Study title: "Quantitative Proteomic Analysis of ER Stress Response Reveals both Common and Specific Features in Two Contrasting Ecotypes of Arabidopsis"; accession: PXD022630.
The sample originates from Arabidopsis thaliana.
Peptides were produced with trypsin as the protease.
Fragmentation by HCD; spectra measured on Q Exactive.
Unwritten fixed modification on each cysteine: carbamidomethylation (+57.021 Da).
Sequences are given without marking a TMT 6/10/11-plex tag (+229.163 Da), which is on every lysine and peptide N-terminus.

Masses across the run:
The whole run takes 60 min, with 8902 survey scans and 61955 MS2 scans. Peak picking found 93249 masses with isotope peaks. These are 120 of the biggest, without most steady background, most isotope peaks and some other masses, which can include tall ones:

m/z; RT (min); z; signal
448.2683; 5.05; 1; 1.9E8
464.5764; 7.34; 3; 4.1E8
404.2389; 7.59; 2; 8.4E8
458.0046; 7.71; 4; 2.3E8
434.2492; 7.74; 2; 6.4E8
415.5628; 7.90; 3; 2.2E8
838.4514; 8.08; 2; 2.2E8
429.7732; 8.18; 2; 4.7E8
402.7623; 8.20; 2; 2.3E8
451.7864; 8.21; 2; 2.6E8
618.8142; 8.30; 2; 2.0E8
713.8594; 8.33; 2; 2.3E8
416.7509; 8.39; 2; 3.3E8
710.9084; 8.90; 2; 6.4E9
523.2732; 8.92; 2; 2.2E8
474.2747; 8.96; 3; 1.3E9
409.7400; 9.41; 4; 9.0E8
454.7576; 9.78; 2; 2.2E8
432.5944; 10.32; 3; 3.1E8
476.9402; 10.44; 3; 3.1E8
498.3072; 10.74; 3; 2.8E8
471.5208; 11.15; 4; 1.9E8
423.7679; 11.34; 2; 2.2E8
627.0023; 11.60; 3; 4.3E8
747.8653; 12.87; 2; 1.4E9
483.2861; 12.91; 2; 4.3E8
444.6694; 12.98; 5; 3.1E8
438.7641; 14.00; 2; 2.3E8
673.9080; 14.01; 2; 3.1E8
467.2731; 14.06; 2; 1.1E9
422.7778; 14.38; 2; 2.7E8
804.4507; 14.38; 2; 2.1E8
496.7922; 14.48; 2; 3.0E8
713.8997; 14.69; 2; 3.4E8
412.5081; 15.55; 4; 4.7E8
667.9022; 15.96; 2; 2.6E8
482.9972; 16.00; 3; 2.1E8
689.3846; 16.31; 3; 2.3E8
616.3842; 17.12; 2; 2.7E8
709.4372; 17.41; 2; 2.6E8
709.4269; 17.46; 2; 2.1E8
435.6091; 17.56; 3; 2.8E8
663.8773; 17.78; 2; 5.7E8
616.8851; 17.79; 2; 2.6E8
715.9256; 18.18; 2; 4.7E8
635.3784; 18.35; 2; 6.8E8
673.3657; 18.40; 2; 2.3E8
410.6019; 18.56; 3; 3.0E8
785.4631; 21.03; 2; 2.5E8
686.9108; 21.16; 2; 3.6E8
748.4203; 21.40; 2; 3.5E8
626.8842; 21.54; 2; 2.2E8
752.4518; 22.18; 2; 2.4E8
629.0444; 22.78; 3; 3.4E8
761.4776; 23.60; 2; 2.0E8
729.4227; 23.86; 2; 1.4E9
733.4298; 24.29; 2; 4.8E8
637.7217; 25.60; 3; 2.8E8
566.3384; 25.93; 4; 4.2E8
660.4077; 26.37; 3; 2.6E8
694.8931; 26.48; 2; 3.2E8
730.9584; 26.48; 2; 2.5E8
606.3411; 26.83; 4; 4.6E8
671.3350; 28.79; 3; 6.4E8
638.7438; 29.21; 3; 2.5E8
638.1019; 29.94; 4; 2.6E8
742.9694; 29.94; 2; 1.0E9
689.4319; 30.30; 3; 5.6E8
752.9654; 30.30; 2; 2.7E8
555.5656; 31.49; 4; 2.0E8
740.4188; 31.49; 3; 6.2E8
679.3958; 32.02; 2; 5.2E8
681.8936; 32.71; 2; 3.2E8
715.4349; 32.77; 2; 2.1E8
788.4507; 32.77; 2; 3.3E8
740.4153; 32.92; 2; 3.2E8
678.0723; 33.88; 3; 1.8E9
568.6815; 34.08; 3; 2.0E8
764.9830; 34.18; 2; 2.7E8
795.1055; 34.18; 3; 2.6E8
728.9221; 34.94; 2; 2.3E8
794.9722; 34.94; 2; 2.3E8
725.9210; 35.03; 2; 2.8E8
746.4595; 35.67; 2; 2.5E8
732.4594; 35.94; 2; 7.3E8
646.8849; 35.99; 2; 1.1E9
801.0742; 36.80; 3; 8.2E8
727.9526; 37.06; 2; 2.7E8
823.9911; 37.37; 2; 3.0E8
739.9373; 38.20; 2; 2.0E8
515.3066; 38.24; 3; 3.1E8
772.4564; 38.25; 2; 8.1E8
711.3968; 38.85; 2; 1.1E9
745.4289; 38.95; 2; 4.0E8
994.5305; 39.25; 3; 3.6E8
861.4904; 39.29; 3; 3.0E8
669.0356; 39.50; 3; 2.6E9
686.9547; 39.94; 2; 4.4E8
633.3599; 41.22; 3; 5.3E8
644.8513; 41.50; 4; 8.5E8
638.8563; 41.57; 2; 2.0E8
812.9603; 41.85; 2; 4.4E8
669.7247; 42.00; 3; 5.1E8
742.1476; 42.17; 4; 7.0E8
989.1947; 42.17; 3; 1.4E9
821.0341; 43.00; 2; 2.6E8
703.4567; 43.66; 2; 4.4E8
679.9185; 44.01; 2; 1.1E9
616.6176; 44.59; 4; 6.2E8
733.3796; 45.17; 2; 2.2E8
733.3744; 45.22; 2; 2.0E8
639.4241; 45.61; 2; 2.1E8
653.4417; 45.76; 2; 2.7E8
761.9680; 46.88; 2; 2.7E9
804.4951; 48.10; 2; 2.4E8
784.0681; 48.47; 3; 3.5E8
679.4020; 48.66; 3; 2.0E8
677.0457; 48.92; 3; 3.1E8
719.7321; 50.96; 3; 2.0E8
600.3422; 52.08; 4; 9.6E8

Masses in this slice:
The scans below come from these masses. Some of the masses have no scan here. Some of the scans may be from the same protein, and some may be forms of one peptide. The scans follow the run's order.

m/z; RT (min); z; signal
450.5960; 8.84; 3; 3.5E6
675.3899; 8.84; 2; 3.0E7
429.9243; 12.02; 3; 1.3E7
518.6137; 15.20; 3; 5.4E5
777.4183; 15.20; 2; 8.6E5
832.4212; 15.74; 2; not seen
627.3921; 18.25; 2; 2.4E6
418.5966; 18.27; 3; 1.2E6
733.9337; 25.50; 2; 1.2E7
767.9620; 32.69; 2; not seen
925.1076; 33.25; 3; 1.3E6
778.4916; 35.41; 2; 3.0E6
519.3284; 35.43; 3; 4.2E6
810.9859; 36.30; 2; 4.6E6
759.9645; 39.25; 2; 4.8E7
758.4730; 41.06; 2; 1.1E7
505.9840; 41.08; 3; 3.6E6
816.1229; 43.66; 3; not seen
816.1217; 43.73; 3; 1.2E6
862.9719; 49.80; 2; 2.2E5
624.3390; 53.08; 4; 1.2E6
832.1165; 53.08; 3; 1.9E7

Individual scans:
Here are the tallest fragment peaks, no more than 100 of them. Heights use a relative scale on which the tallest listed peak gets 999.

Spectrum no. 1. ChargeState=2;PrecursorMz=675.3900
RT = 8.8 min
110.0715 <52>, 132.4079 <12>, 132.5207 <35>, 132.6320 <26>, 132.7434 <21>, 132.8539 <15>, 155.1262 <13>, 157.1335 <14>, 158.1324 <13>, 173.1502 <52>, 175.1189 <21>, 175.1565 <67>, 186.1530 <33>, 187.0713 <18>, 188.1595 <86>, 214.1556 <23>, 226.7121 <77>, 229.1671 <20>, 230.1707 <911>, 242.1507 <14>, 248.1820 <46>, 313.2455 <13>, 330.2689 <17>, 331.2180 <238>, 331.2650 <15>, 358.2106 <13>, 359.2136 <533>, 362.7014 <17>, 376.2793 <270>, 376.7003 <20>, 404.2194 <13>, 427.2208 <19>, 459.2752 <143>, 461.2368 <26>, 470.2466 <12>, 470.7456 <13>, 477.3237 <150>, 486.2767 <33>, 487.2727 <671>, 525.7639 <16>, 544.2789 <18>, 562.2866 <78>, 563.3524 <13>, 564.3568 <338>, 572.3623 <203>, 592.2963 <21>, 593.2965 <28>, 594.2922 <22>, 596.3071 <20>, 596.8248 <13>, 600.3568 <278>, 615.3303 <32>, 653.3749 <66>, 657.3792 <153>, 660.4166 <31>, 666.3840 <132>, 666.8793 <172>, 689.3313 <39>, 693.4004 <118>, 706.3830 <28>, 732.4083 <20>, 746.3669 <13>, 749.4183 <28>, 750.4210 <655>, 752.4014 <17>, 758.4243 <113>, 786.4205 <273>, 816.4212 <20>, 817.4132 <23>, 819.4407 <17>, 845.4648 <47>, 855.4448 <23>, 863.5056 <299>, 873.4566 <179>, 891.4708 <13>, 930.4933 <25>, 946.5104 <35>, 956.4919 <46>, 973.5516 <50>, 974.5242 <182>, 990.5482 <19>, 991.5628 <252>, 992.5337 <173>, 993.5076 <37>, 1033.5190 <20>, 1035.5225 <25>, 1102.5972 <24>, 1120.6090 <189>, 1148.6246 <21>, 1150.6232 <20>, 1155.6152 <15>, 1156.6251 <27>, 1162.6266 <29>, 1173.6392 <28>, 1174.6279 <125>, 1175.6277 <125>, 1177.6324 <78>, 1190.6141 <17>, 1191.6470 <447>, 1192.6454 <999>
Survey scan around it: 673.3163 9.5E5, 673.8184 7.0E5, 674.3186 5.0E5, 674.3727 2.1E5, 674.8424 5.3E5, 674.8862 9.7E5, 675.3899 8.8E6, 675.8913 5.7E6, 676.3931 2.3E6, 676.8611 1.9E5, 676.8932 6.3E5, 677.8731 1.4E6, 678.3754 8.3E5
Interpreted peaks: y1 +K (376.2793), y2 +T (477.3237), y3 +S (564.3568), y4 +E (693.4004), y5 +G (750.4210), y6 +I (863.5056), y7 +Q (991.5628), b1 +E (359.2136), b2 +Q (487.2727), b3 +I (600.3568), b4 +G (657.3792), b5 +E (786.4205), b6 +S (873.4566), y5-H2O (732.4083), y7-H2O (973.5516), b2-NH3 (470.2466), b6-H2O (855.4448), b7-H2O (956.4919), a1 (331.2180), a2 (459.2752), a3 (572.3623), a5 (758.4243), a6 (845.4648), precursor-H2O++ (666.3840), precursor-NH3++ (666.8793), GE internal (187.0713), QI-CO internal (214.1556), QI internal (242.1507), tag ion (230.1707)
Matches:
  EQIGESTK: 90%
Source protein: Metacaspase-4 (AMC4, O64517) (or a close relative)

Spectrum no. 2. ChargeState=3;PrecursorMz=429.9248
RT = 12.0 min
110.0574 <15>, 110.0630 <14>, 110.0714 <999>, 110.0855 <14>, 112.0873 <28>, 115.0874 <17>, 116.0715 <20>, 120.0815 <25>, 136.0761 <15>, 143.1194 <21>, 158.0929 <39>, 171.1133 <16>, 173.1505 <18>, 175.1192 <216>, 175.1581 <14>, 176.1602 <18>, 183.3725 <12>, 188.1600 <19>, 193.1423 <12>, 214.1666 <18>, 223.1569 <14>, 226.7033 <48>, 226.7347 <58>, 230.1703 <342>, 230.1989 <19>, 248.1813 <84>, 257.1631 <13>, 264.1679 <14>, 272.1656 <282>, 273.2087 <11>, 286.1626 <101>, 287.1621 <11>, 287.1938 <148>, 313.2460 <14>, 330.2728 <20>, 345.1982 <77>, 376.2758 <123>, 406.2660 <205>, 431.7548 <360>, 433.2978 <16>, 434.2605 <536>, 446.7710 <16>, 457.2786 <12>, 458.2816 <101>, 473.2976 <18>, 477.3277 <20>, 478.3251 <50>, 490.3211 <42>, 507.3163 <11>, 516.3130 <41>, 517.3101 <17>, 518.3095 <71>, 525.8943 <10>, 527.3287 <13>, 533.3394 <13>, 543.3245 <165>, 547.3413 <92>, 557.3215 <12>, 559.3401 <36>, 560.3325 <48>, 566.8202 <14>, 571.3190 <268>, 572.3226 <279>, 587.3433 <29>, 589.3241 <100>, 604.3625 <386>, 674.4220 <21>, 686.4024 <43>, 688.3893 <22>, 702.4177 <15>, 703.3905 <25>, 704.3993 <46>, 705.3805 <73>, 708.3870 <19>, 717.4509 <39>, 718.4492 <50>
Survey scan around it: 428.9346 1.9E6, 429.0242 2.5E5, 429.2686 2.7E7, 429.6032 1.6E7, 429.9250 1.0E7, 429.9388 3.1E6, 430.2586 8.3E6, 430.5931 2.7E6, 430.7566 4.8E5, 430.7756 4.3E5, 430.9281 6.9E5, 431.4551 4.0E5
Interpreted peaks: y1 +K (376.2758), y2 +N (490.3211), y3 +G (547.3413), y4 +G (604.3625), y5 +I (717.4509), b1 +G (287.1938), b2 +F (434.2605), b3 +H (571.3190), b3++ (286.1626), y2-NH3 (473.2976), a2 (406.2660), a3 (543.3245), IG-CO internal (143.1194), IG internal (171.1133), imm(H) (110.0714), imm(F) (120.0815), tag ion (230.1703)
Matches:
  GFHIGGNK: 90%
Source protein: Metacaspase-4 (AMC4, O64517)

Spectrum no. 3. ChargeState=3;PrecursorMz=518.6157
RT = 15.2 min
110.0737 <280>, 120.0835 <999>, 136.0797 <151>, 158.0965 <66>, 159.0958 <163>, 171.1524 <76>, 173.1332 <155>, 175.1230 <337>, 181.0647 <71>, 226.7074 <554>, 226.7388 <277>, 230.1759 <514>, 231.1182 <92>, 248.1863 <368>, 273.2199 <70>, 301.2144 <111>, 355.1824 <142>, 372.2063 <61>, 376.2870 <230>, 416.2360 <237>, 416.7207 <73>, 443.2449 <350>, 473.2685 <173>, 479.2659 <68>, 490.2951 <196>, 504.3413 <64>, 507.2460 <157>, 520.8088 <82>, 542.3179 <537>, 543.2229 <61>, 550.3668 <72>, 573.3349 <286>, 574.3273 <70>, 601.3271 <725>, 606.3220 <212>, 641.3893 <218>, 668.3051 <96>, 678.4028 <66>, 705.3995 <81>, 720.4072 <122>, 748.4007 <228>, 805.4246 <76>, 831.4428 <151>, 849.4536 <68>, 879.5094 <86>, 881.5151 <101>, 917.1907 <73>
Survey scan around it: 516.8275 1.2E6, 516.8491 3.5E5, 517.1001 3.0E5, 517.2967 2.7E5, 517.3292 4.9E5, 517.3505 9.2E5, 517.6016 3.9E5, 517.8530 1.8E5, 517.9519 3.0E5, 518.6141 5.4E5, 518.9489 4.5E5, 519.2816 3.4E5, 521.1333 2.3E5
Interpreted peaks: y1 +R (175.1230), y4 +ANM(ox) (507.2460), y5 +V (606.3220), b1 +A (301.2144), b3 +DG (473.2685), b4 +Q (601.3271), b5 +F (748.4007), b6 +T (849.4536), y1-NH3 (158.0965), y3-CH4SO (372.2063), y4-CH4SO (443.2449), y5-CH4SO (542.3179), y6-CH4SO (641.3893), b6-H2O (831.4428), a1 (273.2199), a4 (573.3349), a5 (720.4072), imm(F) (120.0835), tag ion (230.1759)
Matches:
  ADGQFTVVANM(ox)R: 99%
Source protein: ATP phosphoribosyltransferase 1, chloroplastic (HISN1A, Q9S762)

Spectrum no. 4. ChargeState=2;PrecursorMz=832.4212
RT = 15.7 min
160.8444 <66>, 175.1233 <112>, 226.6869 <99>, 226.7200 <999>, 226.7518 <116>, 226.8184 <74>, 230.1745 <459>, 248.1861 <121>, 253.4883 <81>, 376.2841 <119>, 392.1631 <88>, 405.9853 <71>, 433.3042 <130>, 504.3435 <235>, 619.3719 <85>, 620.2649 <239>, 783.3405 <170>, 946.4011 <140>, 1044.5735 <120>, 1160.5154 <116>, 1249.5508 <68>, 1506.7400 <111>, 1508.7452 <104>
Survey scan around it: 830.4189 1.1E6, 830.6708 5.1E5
Interpreted peaks: y1 +K (376.2841), y2 +G (433.3042), y3 +A (504.3435), y4 +D (619.3719), y7 +YYV (1044.5735), b3 +CDD (620.2649), b4 +Y (783.3405), b5 +Y (946.4011), tag ion (230.1745)
Matches:
  CDDYYVDAGK: 99%
Source protein: hypothetical protein (AT9943_LOCUS15640, A0A7G2F313)

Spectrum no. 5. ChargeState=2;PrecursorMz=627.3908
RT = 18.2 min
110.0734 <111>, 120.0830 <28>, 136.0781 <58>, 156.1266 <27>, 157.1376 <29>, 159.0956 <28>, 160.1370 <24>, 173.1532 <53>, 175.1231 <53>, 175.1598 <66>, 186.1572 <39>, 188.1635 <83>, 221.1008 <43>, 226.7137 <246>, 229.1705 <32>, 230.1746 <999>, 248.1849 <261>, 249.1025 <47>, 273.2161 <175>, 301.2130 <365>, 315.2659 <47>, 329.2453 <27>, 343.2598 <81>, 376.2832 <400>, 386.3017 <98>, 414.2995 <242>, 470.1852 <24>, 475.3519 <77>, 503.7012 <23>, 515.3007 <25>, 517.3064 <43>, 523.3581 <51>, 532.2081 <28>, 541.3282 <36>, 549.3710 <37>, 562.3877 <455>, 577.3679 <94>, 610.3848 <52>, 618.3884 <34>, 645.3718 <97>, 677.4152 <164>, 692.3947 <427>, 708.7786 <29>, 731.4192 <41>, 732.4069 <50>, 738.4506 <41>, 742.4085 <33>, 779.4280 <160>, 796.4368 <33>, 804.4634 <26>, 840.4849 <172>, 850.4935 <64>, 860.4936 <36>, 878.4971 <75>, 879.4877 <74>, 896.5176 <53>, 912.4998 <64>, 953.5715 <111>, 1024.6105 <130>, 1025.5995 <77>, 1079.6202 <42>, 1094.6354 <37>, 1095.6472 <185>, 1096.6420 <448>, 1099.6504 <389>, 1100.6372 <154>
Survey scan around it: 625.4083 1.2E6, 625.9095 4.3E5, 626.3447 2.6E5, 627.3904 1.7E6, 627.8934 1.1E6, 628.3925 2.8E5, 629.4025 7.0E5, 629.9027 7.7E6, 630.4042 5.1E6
Interpreted peaks: y1 +K (376.2832), y2 +V (475.3519), y3 +S (562.3877), y4 +D (677.4152), y5 +Y (840.4849), y6 +L (953.5715), b1 +A (301.2130), b2 +L (414.2995), b3 +Y (577.3679), b4 +D (692.3947), b5 +S (779.4280), b6 +V (878.4971), b6-H2O (860.4936), a1 (273.2161), a2 (386.3017), a3 (549.3710), a6 (850.4935), precursor-H2O++ (618.3884), imm(Y) (136.0781), tag ion (230.1746), b6 13C (879.4877)
Matches:
  ALYDSVK: 99%
Source protein: ATP phosphoribosyltransferase 1, chloroplastic (HISN1A, Q9S762)

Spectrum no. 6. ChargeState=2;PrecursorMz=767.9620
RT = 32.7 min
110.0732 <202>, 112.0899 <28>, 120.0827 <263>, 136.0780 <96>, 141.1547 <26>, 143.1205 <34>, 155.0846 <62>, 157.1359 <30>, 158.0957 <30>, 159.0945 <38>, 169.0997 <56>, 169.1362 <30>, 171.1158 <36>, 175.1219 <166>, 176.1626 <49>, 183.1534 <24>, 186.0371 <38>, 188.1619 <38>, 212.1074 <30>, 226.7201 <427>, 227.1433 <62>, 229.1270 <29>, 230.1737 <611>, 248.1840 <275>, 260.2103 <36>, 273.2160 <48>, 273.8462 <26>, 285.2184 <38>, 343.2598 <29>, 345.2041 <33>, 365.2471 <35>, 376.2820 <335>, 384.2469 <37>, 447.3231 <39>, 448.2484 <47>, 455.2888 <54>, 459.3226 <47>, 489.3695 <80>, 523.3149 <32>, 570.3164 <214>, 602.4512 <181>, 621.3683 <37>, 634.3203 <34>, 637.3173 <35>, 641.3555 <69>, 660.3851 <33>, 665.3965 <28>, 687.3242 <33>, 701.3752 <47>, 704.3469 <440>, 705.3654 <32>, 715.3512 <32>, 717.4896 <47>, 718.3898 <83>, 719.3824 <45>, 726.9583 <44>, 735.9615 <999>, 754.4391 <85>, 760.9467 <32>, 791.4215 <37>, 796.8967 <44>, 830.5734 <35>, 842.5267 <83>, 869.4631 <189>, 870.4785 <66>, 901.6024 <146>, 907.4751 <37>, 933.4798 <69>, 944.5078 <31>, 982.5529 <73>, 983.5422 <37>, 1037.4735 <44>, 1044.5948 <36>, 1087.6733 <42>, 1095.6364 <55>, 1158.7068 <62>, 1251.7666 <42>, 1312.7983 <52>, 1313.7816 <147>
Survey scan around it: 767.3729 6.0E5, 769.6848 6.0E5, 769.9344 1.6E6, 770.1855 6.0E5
Interpreted peaks: y1 +K (376.2820), y2 +L (489.3695), y3 +L (602.4512), y4 +D (717.4896), y5 +I (830.5734), y6 +A (901.6024), y8 +AD (1087.6733), y9 +A (1158.7068), b2 +M(ox)A (448.2484), b4 +AD (634.3203), b5 +A (705.3654), b7 +ID (933.4798), b2-CH4SO (384.2469), b3-CH4SO (455.2888), b4-CH4SO (570.3164), b5-CH4SO (641.3555), b5-H2O (687.3242), b6-CH4SO (754.4391), b7-CH4SO (869.4631), b8-CH4SO (982.5529), b9-CH4SO (1095.6364), precursor-CH4SO++ (735.9615), tag ion (230.1737), b7-CH4SO 13C (870.4785), b8-CH4SO 13C (983.5422)
Matches:
  M(ox)AADAIDLLK: 99%
Source protein: ATP phosphoribosyltransferase 1, chloroplastic (HISN1A, Q9S762)

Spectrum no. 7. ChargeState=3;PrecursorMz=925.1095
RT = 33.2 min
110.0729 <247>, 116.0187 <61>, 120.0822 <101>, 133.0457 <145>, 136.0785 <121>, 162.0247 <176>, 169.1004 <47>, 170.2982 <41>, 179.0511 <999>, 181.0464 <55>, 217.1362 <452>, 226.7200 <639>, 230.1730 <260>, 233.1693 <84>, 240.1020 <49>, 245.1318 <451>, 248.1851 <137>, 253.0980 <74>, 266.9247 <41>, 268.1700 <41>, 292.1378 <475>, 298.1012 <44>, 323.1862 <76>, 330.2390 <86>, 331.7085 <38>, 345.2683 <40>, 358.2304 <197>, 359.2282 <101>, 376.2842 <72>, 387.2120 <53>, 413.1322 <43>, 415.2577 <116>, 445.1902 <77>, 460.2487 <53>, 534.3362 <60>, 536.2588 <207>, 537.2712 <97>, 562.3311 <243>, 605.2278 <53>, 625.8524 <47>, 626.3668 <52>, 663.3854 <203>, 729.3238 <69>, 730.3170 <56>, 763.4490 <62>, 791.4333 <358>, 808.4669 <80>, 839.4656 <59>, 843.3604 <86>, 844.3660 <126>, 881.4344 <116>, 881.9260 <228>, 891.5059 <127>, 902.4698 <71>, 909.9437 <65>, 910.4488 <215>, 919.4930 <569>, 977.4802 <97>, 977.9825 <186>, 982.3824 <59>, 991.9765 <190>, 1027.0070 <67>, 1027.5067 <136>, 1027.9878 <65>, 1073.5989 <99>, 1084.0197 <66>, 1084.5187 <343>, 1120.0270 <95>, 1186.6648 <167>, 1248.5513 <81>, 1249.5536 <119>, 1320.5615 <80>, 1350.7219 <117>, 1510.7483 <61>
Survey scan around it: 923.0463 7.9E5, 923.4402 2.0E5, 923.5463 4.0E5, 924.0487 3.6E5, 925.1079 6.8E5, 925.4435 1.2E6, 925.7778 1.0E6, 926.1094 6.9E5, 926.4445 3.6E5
Interpreted peaks: y1 +C (179.0511), y2 +I (292.1378), y4 +PF (536.2588), y17++ (991.9765), b1 +Q (358.2304), b2 +G (415.2577), b3 +F (562.3311), b4 +T (663.3854), b5 +Q (791.4333), b6 +Q (919.4930), b8 +PG (1073.5989), b9 +L (1186.6648), b13++ (881.4344), b14++ +G (909.9437), b16++ +YA (1027.0070), b17++ +N (1084.0197), b6-NH3 (902.4698), a1 (330.2390), a3 (534.3362), a5 (763.4490), a6 (891.5059), AP internal (169.1004), PF-CO internal (217.1362), PF internal (245.1318), HD internal (253.0980), PGL internal (268.1700), CH internal (298.1012), CHD internal (413.1322), imm(H) (110.0729), imm(F) (120.0822), imm(C(cam)) (133.0457), imm(Y) (136.0785), tag ion (230.1730), b1 13C (359.2282), y4 13C (537.2712), b13++ 13C (881.9260), b16++ 13C (1027.5067)
Matches:
  QGFTQQPGLYCHDGYANAPFIC: 99%
Source protein: Metacaspase-4 (AMC4, O64517)

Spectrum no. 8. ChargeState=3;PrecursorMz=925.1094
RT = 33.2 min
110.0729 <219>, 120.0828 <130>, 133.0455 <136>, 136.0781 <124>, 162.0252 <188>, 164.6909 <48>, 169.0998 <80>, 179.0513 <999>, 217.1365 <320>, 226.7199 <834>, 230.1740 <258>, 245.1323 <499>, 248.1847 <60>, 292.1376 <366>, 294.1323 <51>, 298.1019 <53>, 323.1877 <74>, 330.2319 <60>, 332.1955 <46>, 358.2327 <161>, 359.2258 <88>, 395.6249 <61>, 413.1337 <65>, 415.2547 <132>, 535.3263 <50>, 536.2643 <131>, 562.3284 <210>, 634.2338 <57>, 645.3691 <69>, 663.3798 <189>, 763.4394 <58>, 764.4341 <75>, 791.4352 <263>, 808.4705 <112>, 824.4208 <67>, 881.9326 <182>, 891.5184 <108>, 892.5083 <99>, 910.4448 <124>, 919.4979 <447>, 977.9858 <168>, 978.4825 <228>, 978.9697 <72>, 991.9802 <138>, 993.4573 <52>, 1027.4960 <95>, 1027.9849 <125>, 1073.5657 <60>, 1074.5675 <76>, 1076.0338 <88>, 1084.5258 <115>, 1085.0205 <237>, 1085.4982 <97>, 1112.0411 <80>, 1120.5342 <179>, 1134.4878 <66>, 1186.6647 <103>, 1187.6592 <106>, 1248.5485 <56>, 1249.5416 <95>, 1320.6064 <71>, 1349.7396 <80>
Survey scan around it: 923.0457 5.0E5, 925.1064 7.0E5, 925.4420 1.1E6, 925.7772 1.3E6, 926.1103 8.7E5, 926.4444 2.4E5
Same precursor as scan 7 and at about the same time. The peaks in common include scan 7's b3, b4, b5, b6, b9, y1, y2 and y4.
Interpreted peaks: y1 +C (179.0513), y2 +I (292.1376), y4 +PF (536.2643), b1 +Q (358.2327), b2 +G (415.2547), b3 +F (562.3284), b4 +T (663.3798), b5 +Q (791.4352), b6 +Q (919.4979), b8 +PG (1073.5657), b9 +L (1186.6647), b10 +Y (1349.7396), b4-H2O (645.3691), a1 (330.2319), a5 (763.4394), CHD internal (413.1337), imm(H) (110.0729), imm(F) (120.0828), imm(C(cam)) (133.0455), imm(Y) (136.0781), tag ion (230.1740), b8 13C (1074.5675), b9 13C (1187.6592)
Matches:
  QGFTQQPGLYCHDGYANAPFIC: 99%
Source protein: Metacaspase-4 (AMC4, O64517)

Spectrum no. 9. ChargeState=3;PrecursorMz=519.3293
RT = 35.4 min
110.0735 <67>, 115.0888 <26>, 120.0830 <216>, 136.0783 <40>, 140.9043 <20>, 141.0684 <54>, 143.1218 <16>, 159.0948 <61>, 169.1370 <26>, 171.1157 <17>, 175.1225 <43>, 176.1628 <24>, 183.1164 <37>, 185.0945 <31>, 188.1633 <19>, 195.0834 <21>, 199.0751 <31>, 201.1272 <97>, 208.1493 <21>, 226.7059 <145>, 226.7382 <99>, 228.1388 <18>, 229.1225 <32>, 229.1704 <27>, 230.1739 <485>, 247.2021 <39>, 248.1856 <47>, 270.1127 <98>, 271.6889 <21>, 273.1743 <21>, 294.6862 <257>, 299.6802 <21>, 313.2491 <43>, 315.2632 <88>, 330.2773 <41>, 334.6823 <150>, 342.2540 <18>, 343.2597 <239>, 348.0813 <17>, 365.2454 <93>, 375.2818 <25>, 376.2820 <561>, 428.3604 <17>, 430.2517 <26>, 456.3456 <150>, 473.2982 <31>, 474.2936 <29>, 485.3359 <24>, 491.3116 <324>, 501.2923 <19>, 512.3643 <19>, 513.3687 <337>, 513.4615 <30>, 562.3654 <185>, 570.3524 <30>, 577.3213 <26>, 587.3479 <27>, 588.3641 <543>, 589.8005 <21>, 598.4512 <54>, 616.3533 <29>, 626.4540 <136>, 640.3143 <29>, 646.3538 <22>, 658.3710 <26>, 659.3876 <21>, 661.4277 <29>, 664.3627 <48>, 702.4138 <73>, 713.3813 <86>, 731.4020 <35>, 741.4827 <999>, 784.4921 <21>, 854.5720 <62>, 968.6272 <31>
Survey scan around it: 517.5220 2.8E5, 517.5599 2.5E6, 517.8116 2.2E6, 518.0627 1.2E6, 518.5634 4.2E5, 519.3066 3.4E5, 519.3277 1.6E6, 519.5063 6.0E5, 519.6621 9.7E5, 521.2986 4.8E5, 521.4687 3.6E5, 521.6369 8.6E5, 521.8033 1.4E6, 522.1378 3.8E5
Interpreted peaks: y1 +K (376.2820), y2 +D (491.3116), y3 +P (588.3641), y3++ (294.6862), y4 +N (702.4138), b1 +I (343.2597), b2 +I (456.3456), b3 +G (513.3687), b4 +I (626.4540), b5 +D (741.4827), b6 +I (854.5720), y2-H2O (473.2982), y3-H2O (570.3524), a1 (315.2632), a4 (598.4512), IG-CO internal (143.1218), IG internal (171.1157), ID-CO internal (201.1272), IN internal (228.1388), ID internal (229.1225), tag ion (230.1739)
Matches:
  IIGIDINPDK: 99%
Source protein: Alcohol dehydrogenase-like 4 (At1g64710, Q8VZ49)

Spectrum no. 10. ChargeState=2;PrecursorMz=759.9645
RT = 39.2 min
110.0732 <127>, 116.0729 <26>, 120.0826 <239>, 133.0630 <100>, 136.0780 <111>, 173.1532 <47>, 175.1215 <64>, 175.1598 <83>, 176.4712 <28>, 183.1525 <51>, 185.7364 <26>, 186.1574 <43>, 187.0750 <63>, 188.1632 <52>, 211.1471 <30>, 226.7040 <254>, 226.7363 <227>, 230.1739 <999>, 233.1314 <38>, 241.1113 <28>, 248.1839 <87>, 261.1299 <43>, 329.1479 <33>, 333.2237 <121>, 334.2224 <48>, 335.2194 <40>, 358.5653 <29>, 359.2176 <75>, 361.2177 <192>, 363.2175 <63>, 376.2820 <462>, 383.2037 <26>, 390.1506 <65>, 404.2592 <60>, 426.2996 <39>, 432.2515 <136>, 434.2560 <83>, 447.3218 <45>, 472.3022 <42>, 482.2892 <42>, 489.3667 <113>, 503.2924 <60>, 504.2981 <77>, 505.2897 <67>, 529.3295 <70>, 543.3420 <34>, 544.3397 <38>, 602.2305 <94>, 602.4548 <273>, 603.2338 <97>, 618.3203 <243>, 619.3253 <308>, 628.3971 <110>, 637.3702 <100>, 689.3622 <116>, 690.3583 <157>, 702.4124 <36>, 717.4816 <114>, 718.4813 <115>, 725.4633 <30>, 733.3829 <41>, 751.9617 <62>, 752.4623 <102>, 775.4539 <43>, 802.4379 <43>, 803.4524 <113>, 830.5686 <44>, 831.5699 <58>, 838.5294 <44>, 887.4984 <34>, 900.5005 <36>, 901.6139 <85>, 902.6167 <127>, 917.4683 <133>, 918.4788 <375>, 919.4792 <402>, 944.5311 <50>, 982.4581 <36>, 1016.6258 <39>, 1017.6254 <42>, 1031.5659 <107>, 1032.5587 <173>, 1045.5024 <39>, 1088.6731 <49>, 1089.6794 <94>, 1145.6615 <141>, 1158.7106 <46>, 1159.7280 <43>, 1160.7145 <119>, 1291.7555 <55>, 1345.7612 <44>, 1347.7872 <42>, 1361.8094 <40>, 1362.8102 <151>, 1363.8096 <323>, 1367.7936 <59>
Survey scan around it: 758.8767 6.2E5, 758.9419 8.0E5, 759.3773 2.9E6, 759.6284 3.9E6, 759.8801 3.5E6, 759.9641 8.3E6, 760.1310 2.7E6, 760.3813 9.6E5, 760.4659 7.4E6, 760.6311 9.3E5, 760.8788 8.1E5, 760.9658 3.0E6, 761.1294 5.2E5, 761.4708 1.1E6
Compared with scan 6, the neutral mass is about 15.99 Da lighter. The peaks in common include scan 6's y1, y2, y3, y4, y5, y6 and y9. Shifted by that mass: scan 6's b2 to 432.2515, b4 to 618.3203, b5 to 689.3622, b7 to 917.4683.
Interpreted peaks: y1 +K (376.2820), y2 +L (489.3667), y3 +L (602.4548), y4 +D (717.4816), y5 +I (830.5686), y6 +A (901.6139), y7 +D (1016.6258), y8++ +A (544.3397), y9 +A (1158.7106), b1 +M (361.2177), b2 +A (432.2515), b3 +A (503.2924), b4 +D (618.3203), b5 +A (689.3622), b6 +I (802.4379), b7 +D (917.4683), a1 (333.2237), a2 (404.2592), AADA internal (329.1479), tag ion (230.1739), a1 13C (334.2224), y7 13C (1017.6254), y9 13C (1159.7280)
Matches:
  MAADAIDLLK: 99%
Source protein: ATP phosphoribosyltransferase 1, chloroplastic (HISN1A, Q9S762)

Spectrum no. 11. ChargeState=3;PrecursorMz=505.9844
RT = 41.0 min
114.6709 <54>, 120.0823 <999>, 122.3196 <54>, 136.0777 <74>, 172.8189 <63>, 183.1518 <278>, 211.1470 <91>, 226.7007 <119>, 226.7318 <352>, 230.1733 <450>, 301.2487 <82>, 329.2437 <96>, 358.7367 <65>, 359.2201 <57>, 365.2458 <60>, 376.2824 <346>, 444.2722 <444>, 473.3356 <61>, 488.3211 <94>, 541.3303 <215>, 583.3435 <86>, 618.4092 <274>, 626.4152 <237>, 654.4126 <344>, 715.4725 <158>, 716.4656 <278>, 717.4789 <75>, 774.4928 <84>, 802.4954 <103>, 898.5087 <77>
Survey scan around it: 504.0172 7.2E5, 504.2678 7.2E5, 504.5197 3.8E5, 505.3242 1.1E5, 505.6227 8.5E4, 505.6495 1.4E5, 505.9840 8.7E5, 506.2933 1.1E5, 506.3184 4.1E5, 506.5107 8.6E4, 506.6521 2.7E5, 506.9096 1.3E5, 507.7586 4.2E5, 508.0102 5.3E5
Interpreted peaks: y1 +K (376.2824), y3 +LE (618.4092), y4 +P (715.4725), y6++ +LF (488.3211), b1 +V (329.2437), b2 +D (444.2722), b3 +P (541.3303), b4 +L (654.4126), a1 (301.2487), a4 (626.4152), PL-CO internal (183.1518), PL internal (211.1470), imm(F) (120.0823), tag ion (230.1733)
Matches:
  VDPLFPLEK: 99%
Source protein: Alcohol dehydrogenase-like 4 (At1g64710, Q8VZ49)

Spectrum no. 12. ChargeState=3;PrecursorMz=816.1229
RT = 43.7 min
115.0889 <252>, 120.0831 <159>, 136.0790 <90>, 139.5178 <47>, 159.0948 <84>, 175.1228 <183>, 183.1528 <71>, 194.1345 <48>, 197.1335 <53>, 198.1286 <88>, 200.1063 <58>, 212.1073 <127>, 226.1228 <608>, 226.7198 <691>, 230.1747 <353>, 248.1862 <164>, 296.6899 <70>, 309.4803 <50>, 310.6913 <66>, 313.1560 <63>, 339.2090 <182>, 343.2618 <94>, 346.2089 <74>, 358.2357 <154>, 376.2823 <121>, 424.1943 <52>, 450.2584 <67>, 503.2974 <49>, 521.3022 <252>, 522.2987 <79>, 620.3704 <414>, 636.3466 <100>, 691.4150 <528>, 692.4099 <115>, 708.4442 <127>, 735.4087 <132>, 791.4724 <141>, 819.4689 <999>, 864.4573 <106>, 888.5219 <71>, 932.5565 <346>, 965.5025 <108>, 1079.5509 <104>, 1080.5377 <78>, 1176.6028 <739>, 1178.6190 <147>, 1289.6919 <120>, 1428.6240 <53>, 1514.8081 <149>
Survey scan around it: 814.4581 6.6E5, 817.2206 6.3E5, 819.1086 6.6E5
Interpreted peaks: y1 +R (175.1228), y3 +FQ (450.2584), y4 +W (636.3466), y5 +V (735.4087), y6 +E (864.4573), y7 +T (965.5025), y8 +N (1079.5509), y9 +P (1176.6028), y10 +L (1289.6919), y12 +PQ (1514.8081), b1 +Q (358.2357), b2 +Y (521.3022), b3 +V (620.3704), b4 +A (691.4150), b5 +Q (819.4689), b6 +I (932.5565), b2-H2O (503.2974), a5 (791.4724), PQ-CO internal (198.1286), AQ internal (200.1063), PN internal (212.1073), PQ internal (226.1228), PNT internal (313.1560), QIP internal (339.2090), imm(F) (120.0831), imm(Y) (136.0790), imm(W) (159.0948), tag ion (230.1747), b2 13C (522.2987), b4 13C (692.4099), y8 13C (1080.5377)
Matches:
  QYVAQIPQLPNTEVWFQR: 99%
Source protein: ATP phosphoribosyltransferase 1, chloroplastic (HISN1A, Q9S762) (or a close relative)

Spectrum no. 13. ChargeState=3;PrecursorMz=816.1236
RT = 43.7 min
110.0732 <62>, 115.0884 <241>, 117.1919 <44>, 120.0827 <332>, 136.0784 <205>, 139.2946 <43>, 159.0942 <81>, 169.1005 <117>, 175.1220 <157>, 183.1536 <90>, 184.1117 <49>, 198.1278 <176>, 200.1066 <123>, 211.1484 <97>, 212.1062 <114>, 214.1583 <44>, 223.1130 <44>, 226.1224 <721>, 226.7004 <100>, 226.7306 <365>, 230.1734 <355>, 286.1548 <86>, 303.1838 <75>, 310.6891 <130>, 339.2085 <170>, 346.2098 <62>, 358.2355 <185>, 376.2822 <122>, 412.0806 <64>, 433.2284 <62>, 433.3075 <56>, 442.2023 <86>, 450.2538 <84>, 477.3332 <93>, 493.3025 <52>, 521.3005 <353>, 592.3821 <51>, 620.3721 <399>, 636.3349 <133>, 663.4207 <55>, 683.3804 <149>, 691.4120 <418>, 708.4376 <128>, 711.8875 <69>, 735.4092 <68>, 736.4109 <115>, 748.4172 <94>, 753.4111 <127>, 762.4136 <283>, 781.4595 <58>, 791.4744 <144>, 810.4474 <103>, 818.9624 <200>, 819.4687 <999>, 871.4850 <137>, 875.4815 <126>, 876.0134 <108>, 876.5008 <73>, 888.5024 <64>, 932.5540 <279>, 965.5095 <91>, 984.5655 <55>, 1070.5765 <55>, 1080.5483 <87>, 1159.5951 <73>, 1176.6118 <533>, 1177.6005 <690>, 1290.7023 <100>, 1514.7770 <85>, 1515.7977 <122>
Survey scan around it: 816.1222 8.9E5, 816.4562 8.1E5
The same precursor as scan 12 and at about the same time. The peaks in common include that scan's b6, y1, y3, y4, y5, y7, y9 and y12.
Interpreted peaks: y1 +R (175.1220), y2 +Q (303.1838), y3 +F (450.2538), y4 +W (636.3349), y5 +V (735.4092), y7 +TE (965.5095), y9 +PN (1176.6118), y12 +PQL (1514.7770), b1 +Q (358.2355), b2 +Y (521.3005), b3 +V (620.3721), b4 +A (691.4120), b5 +Q (819.4687), b6 +I (932.5540), y2-NH3 (286.1548), y3-NH3 (433.2284), a2 (493.3025), a3 (592.3821), a4 (663.4207), a5 (791.4744), precursor-NH3+++ (810.4474), IP-CO internal (183.1536), PN-CO internal (184.1117), PQ-CO internal (198.1278), AQ internal (200.1066), IP internal (211.1484), PN internal (212.1062), PQ internal (226.1224), QIP internal (339.2085), PNTE internal (442.2023), imm(F) (120.0827), imm(Y) (136.0784), imm(W) (159.0942), tag ion (230.1734), y9 13C (1177.6005), y12 13C (1515.7977)
Matches:
  QYVAQIPQLPNTEVWFQR: 99%
Source protein: ATP phosphoribosyltransferase 1, chloroplastic (HISN1A, Q9S762) (or a close relative)

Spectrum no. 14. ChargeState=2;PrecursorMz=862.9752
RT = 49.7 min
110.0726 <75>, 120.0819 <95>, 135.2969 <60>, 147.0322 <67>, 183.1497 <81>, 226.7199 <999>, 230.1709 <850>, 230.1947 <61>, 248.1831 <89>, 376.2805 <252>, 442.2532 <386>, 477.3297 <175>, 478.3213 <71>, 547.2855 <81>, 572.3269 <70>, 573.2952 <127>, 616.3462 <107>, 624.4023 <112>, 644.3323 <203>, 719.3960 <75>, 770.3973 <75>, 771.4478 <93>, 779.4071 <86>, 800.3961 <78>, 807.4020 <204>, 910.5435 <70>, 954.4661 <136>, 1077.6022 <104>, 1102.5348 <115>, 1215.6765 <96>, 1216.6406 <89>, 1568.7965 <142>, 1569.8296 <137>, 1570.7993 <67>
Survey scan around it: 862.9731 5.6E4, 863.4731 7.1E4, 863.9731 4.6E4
Interpreted peaks: y1 +K (376.2805), y2 +T (477.3297), y3 +F (624.4023), y4 +F (771.4478), b2 +PD (442.2532), b3 +M (573.2952), b4 +A (644.3323), b5 +Y (807.4020), b6 +F (954.4661), a4 (616.3462), a5 (779.4071), imm(F) (120.0819), tag ion (230.1709)
Matches:
  PDMAYFFFTK: 99%
Source protein: UDP-glucuronate 4-epimerase 6 (GAE6, Q9LIS3) (or a close relative)

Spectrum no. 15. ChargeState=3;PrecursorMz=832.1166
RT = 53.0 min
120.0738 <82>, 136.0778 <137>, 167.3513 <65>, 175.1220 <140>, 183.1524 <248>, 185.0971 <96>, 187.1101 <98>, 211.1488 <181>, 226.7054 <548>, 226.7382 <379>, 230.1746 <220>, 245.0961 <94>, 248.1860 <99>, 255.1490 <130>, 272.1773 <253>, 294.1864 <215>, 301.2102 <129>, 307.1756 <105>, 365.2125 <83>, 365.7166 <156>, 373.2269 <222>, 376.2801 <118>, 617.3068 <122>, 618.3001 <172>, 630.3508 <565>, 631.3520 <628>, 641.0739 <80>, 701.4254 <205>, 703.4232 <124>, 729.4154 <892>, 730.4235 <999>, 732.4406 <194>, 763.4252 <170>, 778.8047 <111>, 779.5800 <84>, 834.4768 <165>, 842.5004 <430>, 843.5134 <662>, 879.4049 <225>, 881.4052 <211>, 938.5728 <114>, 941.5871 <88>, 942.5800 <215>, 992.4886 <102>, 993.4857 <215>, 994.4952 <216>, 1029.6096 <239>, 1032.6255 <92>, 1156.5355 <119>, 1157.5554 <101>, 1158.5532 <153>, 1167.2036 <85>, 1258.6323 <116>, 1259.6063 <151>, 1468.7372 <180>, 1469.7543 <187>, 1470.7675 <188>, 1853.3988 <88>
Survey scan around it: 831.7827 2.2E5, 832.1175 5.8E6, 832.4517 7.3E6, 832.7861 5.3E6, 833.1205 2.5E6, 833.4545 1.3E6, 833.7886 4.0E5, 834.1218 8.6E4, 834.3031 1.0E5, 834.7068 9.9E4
Interpreted peaks: y1 +R (175.1220), y2 +P (272.1773), y3 +T (373.2269), y3++ (187.1101), y5 +ED (617.3068), y7 +FD (879.4049), y8 +I (992.4886), b1 +A (301.2102), b6 (630.3508), b7 +V (729.4154), b8 +L (842.5004), b9 +V (941.5871), y2-NH3 (255.1490), a7 (701.4254), imm(Y) (136.0778), tag ion (230.1746)
Matches:
  AAGGSGVLVSPLTYIFDEDTPR: 99%
Source protein: ATP phosphoribosyltransferase 1, chloroplastic (HISN1A, Q9S762)

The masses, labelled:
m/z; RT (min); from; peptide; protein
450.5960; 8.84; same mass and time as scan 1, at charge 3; EQIGESTK; AMC4 (or a close relative)
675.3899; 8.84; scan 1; EQIGESTK; AMC4 (or a close relative)
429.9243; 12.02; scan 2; GFHIGGNK; AMC4
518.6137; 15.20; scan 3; ADGQFTVVANM(ox)R; HISN1A
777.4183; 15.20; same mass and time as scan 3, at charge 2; ADGQFTVVANM(ox)R; HISN1A
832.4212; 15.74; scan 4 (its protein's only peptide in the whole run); CDDYYVDAGK; hypothetical protein (A0A7G2F313) (rests on one peptide)
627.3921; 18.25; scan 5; ALYDSVK; HISN1A
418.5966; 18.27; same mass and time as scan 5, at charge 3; ALYDSVK; HISN1A
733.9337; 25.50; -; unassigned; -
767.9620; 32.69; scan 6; M(ox)AADAIDLLK; HISN1A
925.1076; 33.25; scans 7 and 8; QGFTQQPGLYCHDGYANAPFIC; AMC4
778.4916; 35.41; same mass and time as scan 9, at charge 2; IIGIDINPDK; At1g64710
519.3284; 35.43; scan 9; IIGIDINPDK; At1g64710
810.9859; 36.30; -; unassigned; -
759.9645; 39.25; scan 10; MAADAIDLLK; HISN1A
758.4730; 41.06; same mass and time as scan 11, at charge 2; VDPLFPLEK; At1g64710
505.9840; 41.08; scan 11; VDPLFPLEK; At1g64710
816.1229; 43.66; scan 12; QYVAQIPQLPNTEVWFQR; HISN1A (or a close relative)
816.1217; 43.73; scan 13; QYVAQIPQLPNTEVWFQR; HISN1A (or a close relative)
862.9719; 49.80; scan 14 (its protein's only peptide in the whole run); PDMAYFFFTK; GAE6 (or a close relative) (rests on one peptide)
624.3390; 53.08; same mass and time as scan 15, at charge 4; AAGGSGVLVSPLTYIFDEDTPR; HISN1A
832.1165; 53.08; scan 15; AAGGSGVLVSPLTYIFDEDTPR; HISN1A

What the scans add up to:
- Scans 1, 2, 7 and 8: 3 peptides of Metacaspase-4 (AMC4, O64517). These scans cover residues 150-157, 191-198 and 397-418 of its 418 residues. 1 of the peptides could also come from a close relative.
- Scans 3, 5, 6, 10, 12, 13 and 15: 5 peptides of ATP phosphoribosyltransferase 1, chloroplastic (HISN1A, Q9S762). These scans cover residues 88-97, 110-127, 308-319, 370-376 and 380-401 of its 411 residues. 1 of the peptides could also come from a close relative.
- Scans 9 and 11: 2 peptides of Alcohol dehydrogenase-like 4 (At1g64710, Q8VZ49). These scans cover residues 166-174 and 225-234 of its 380 residues.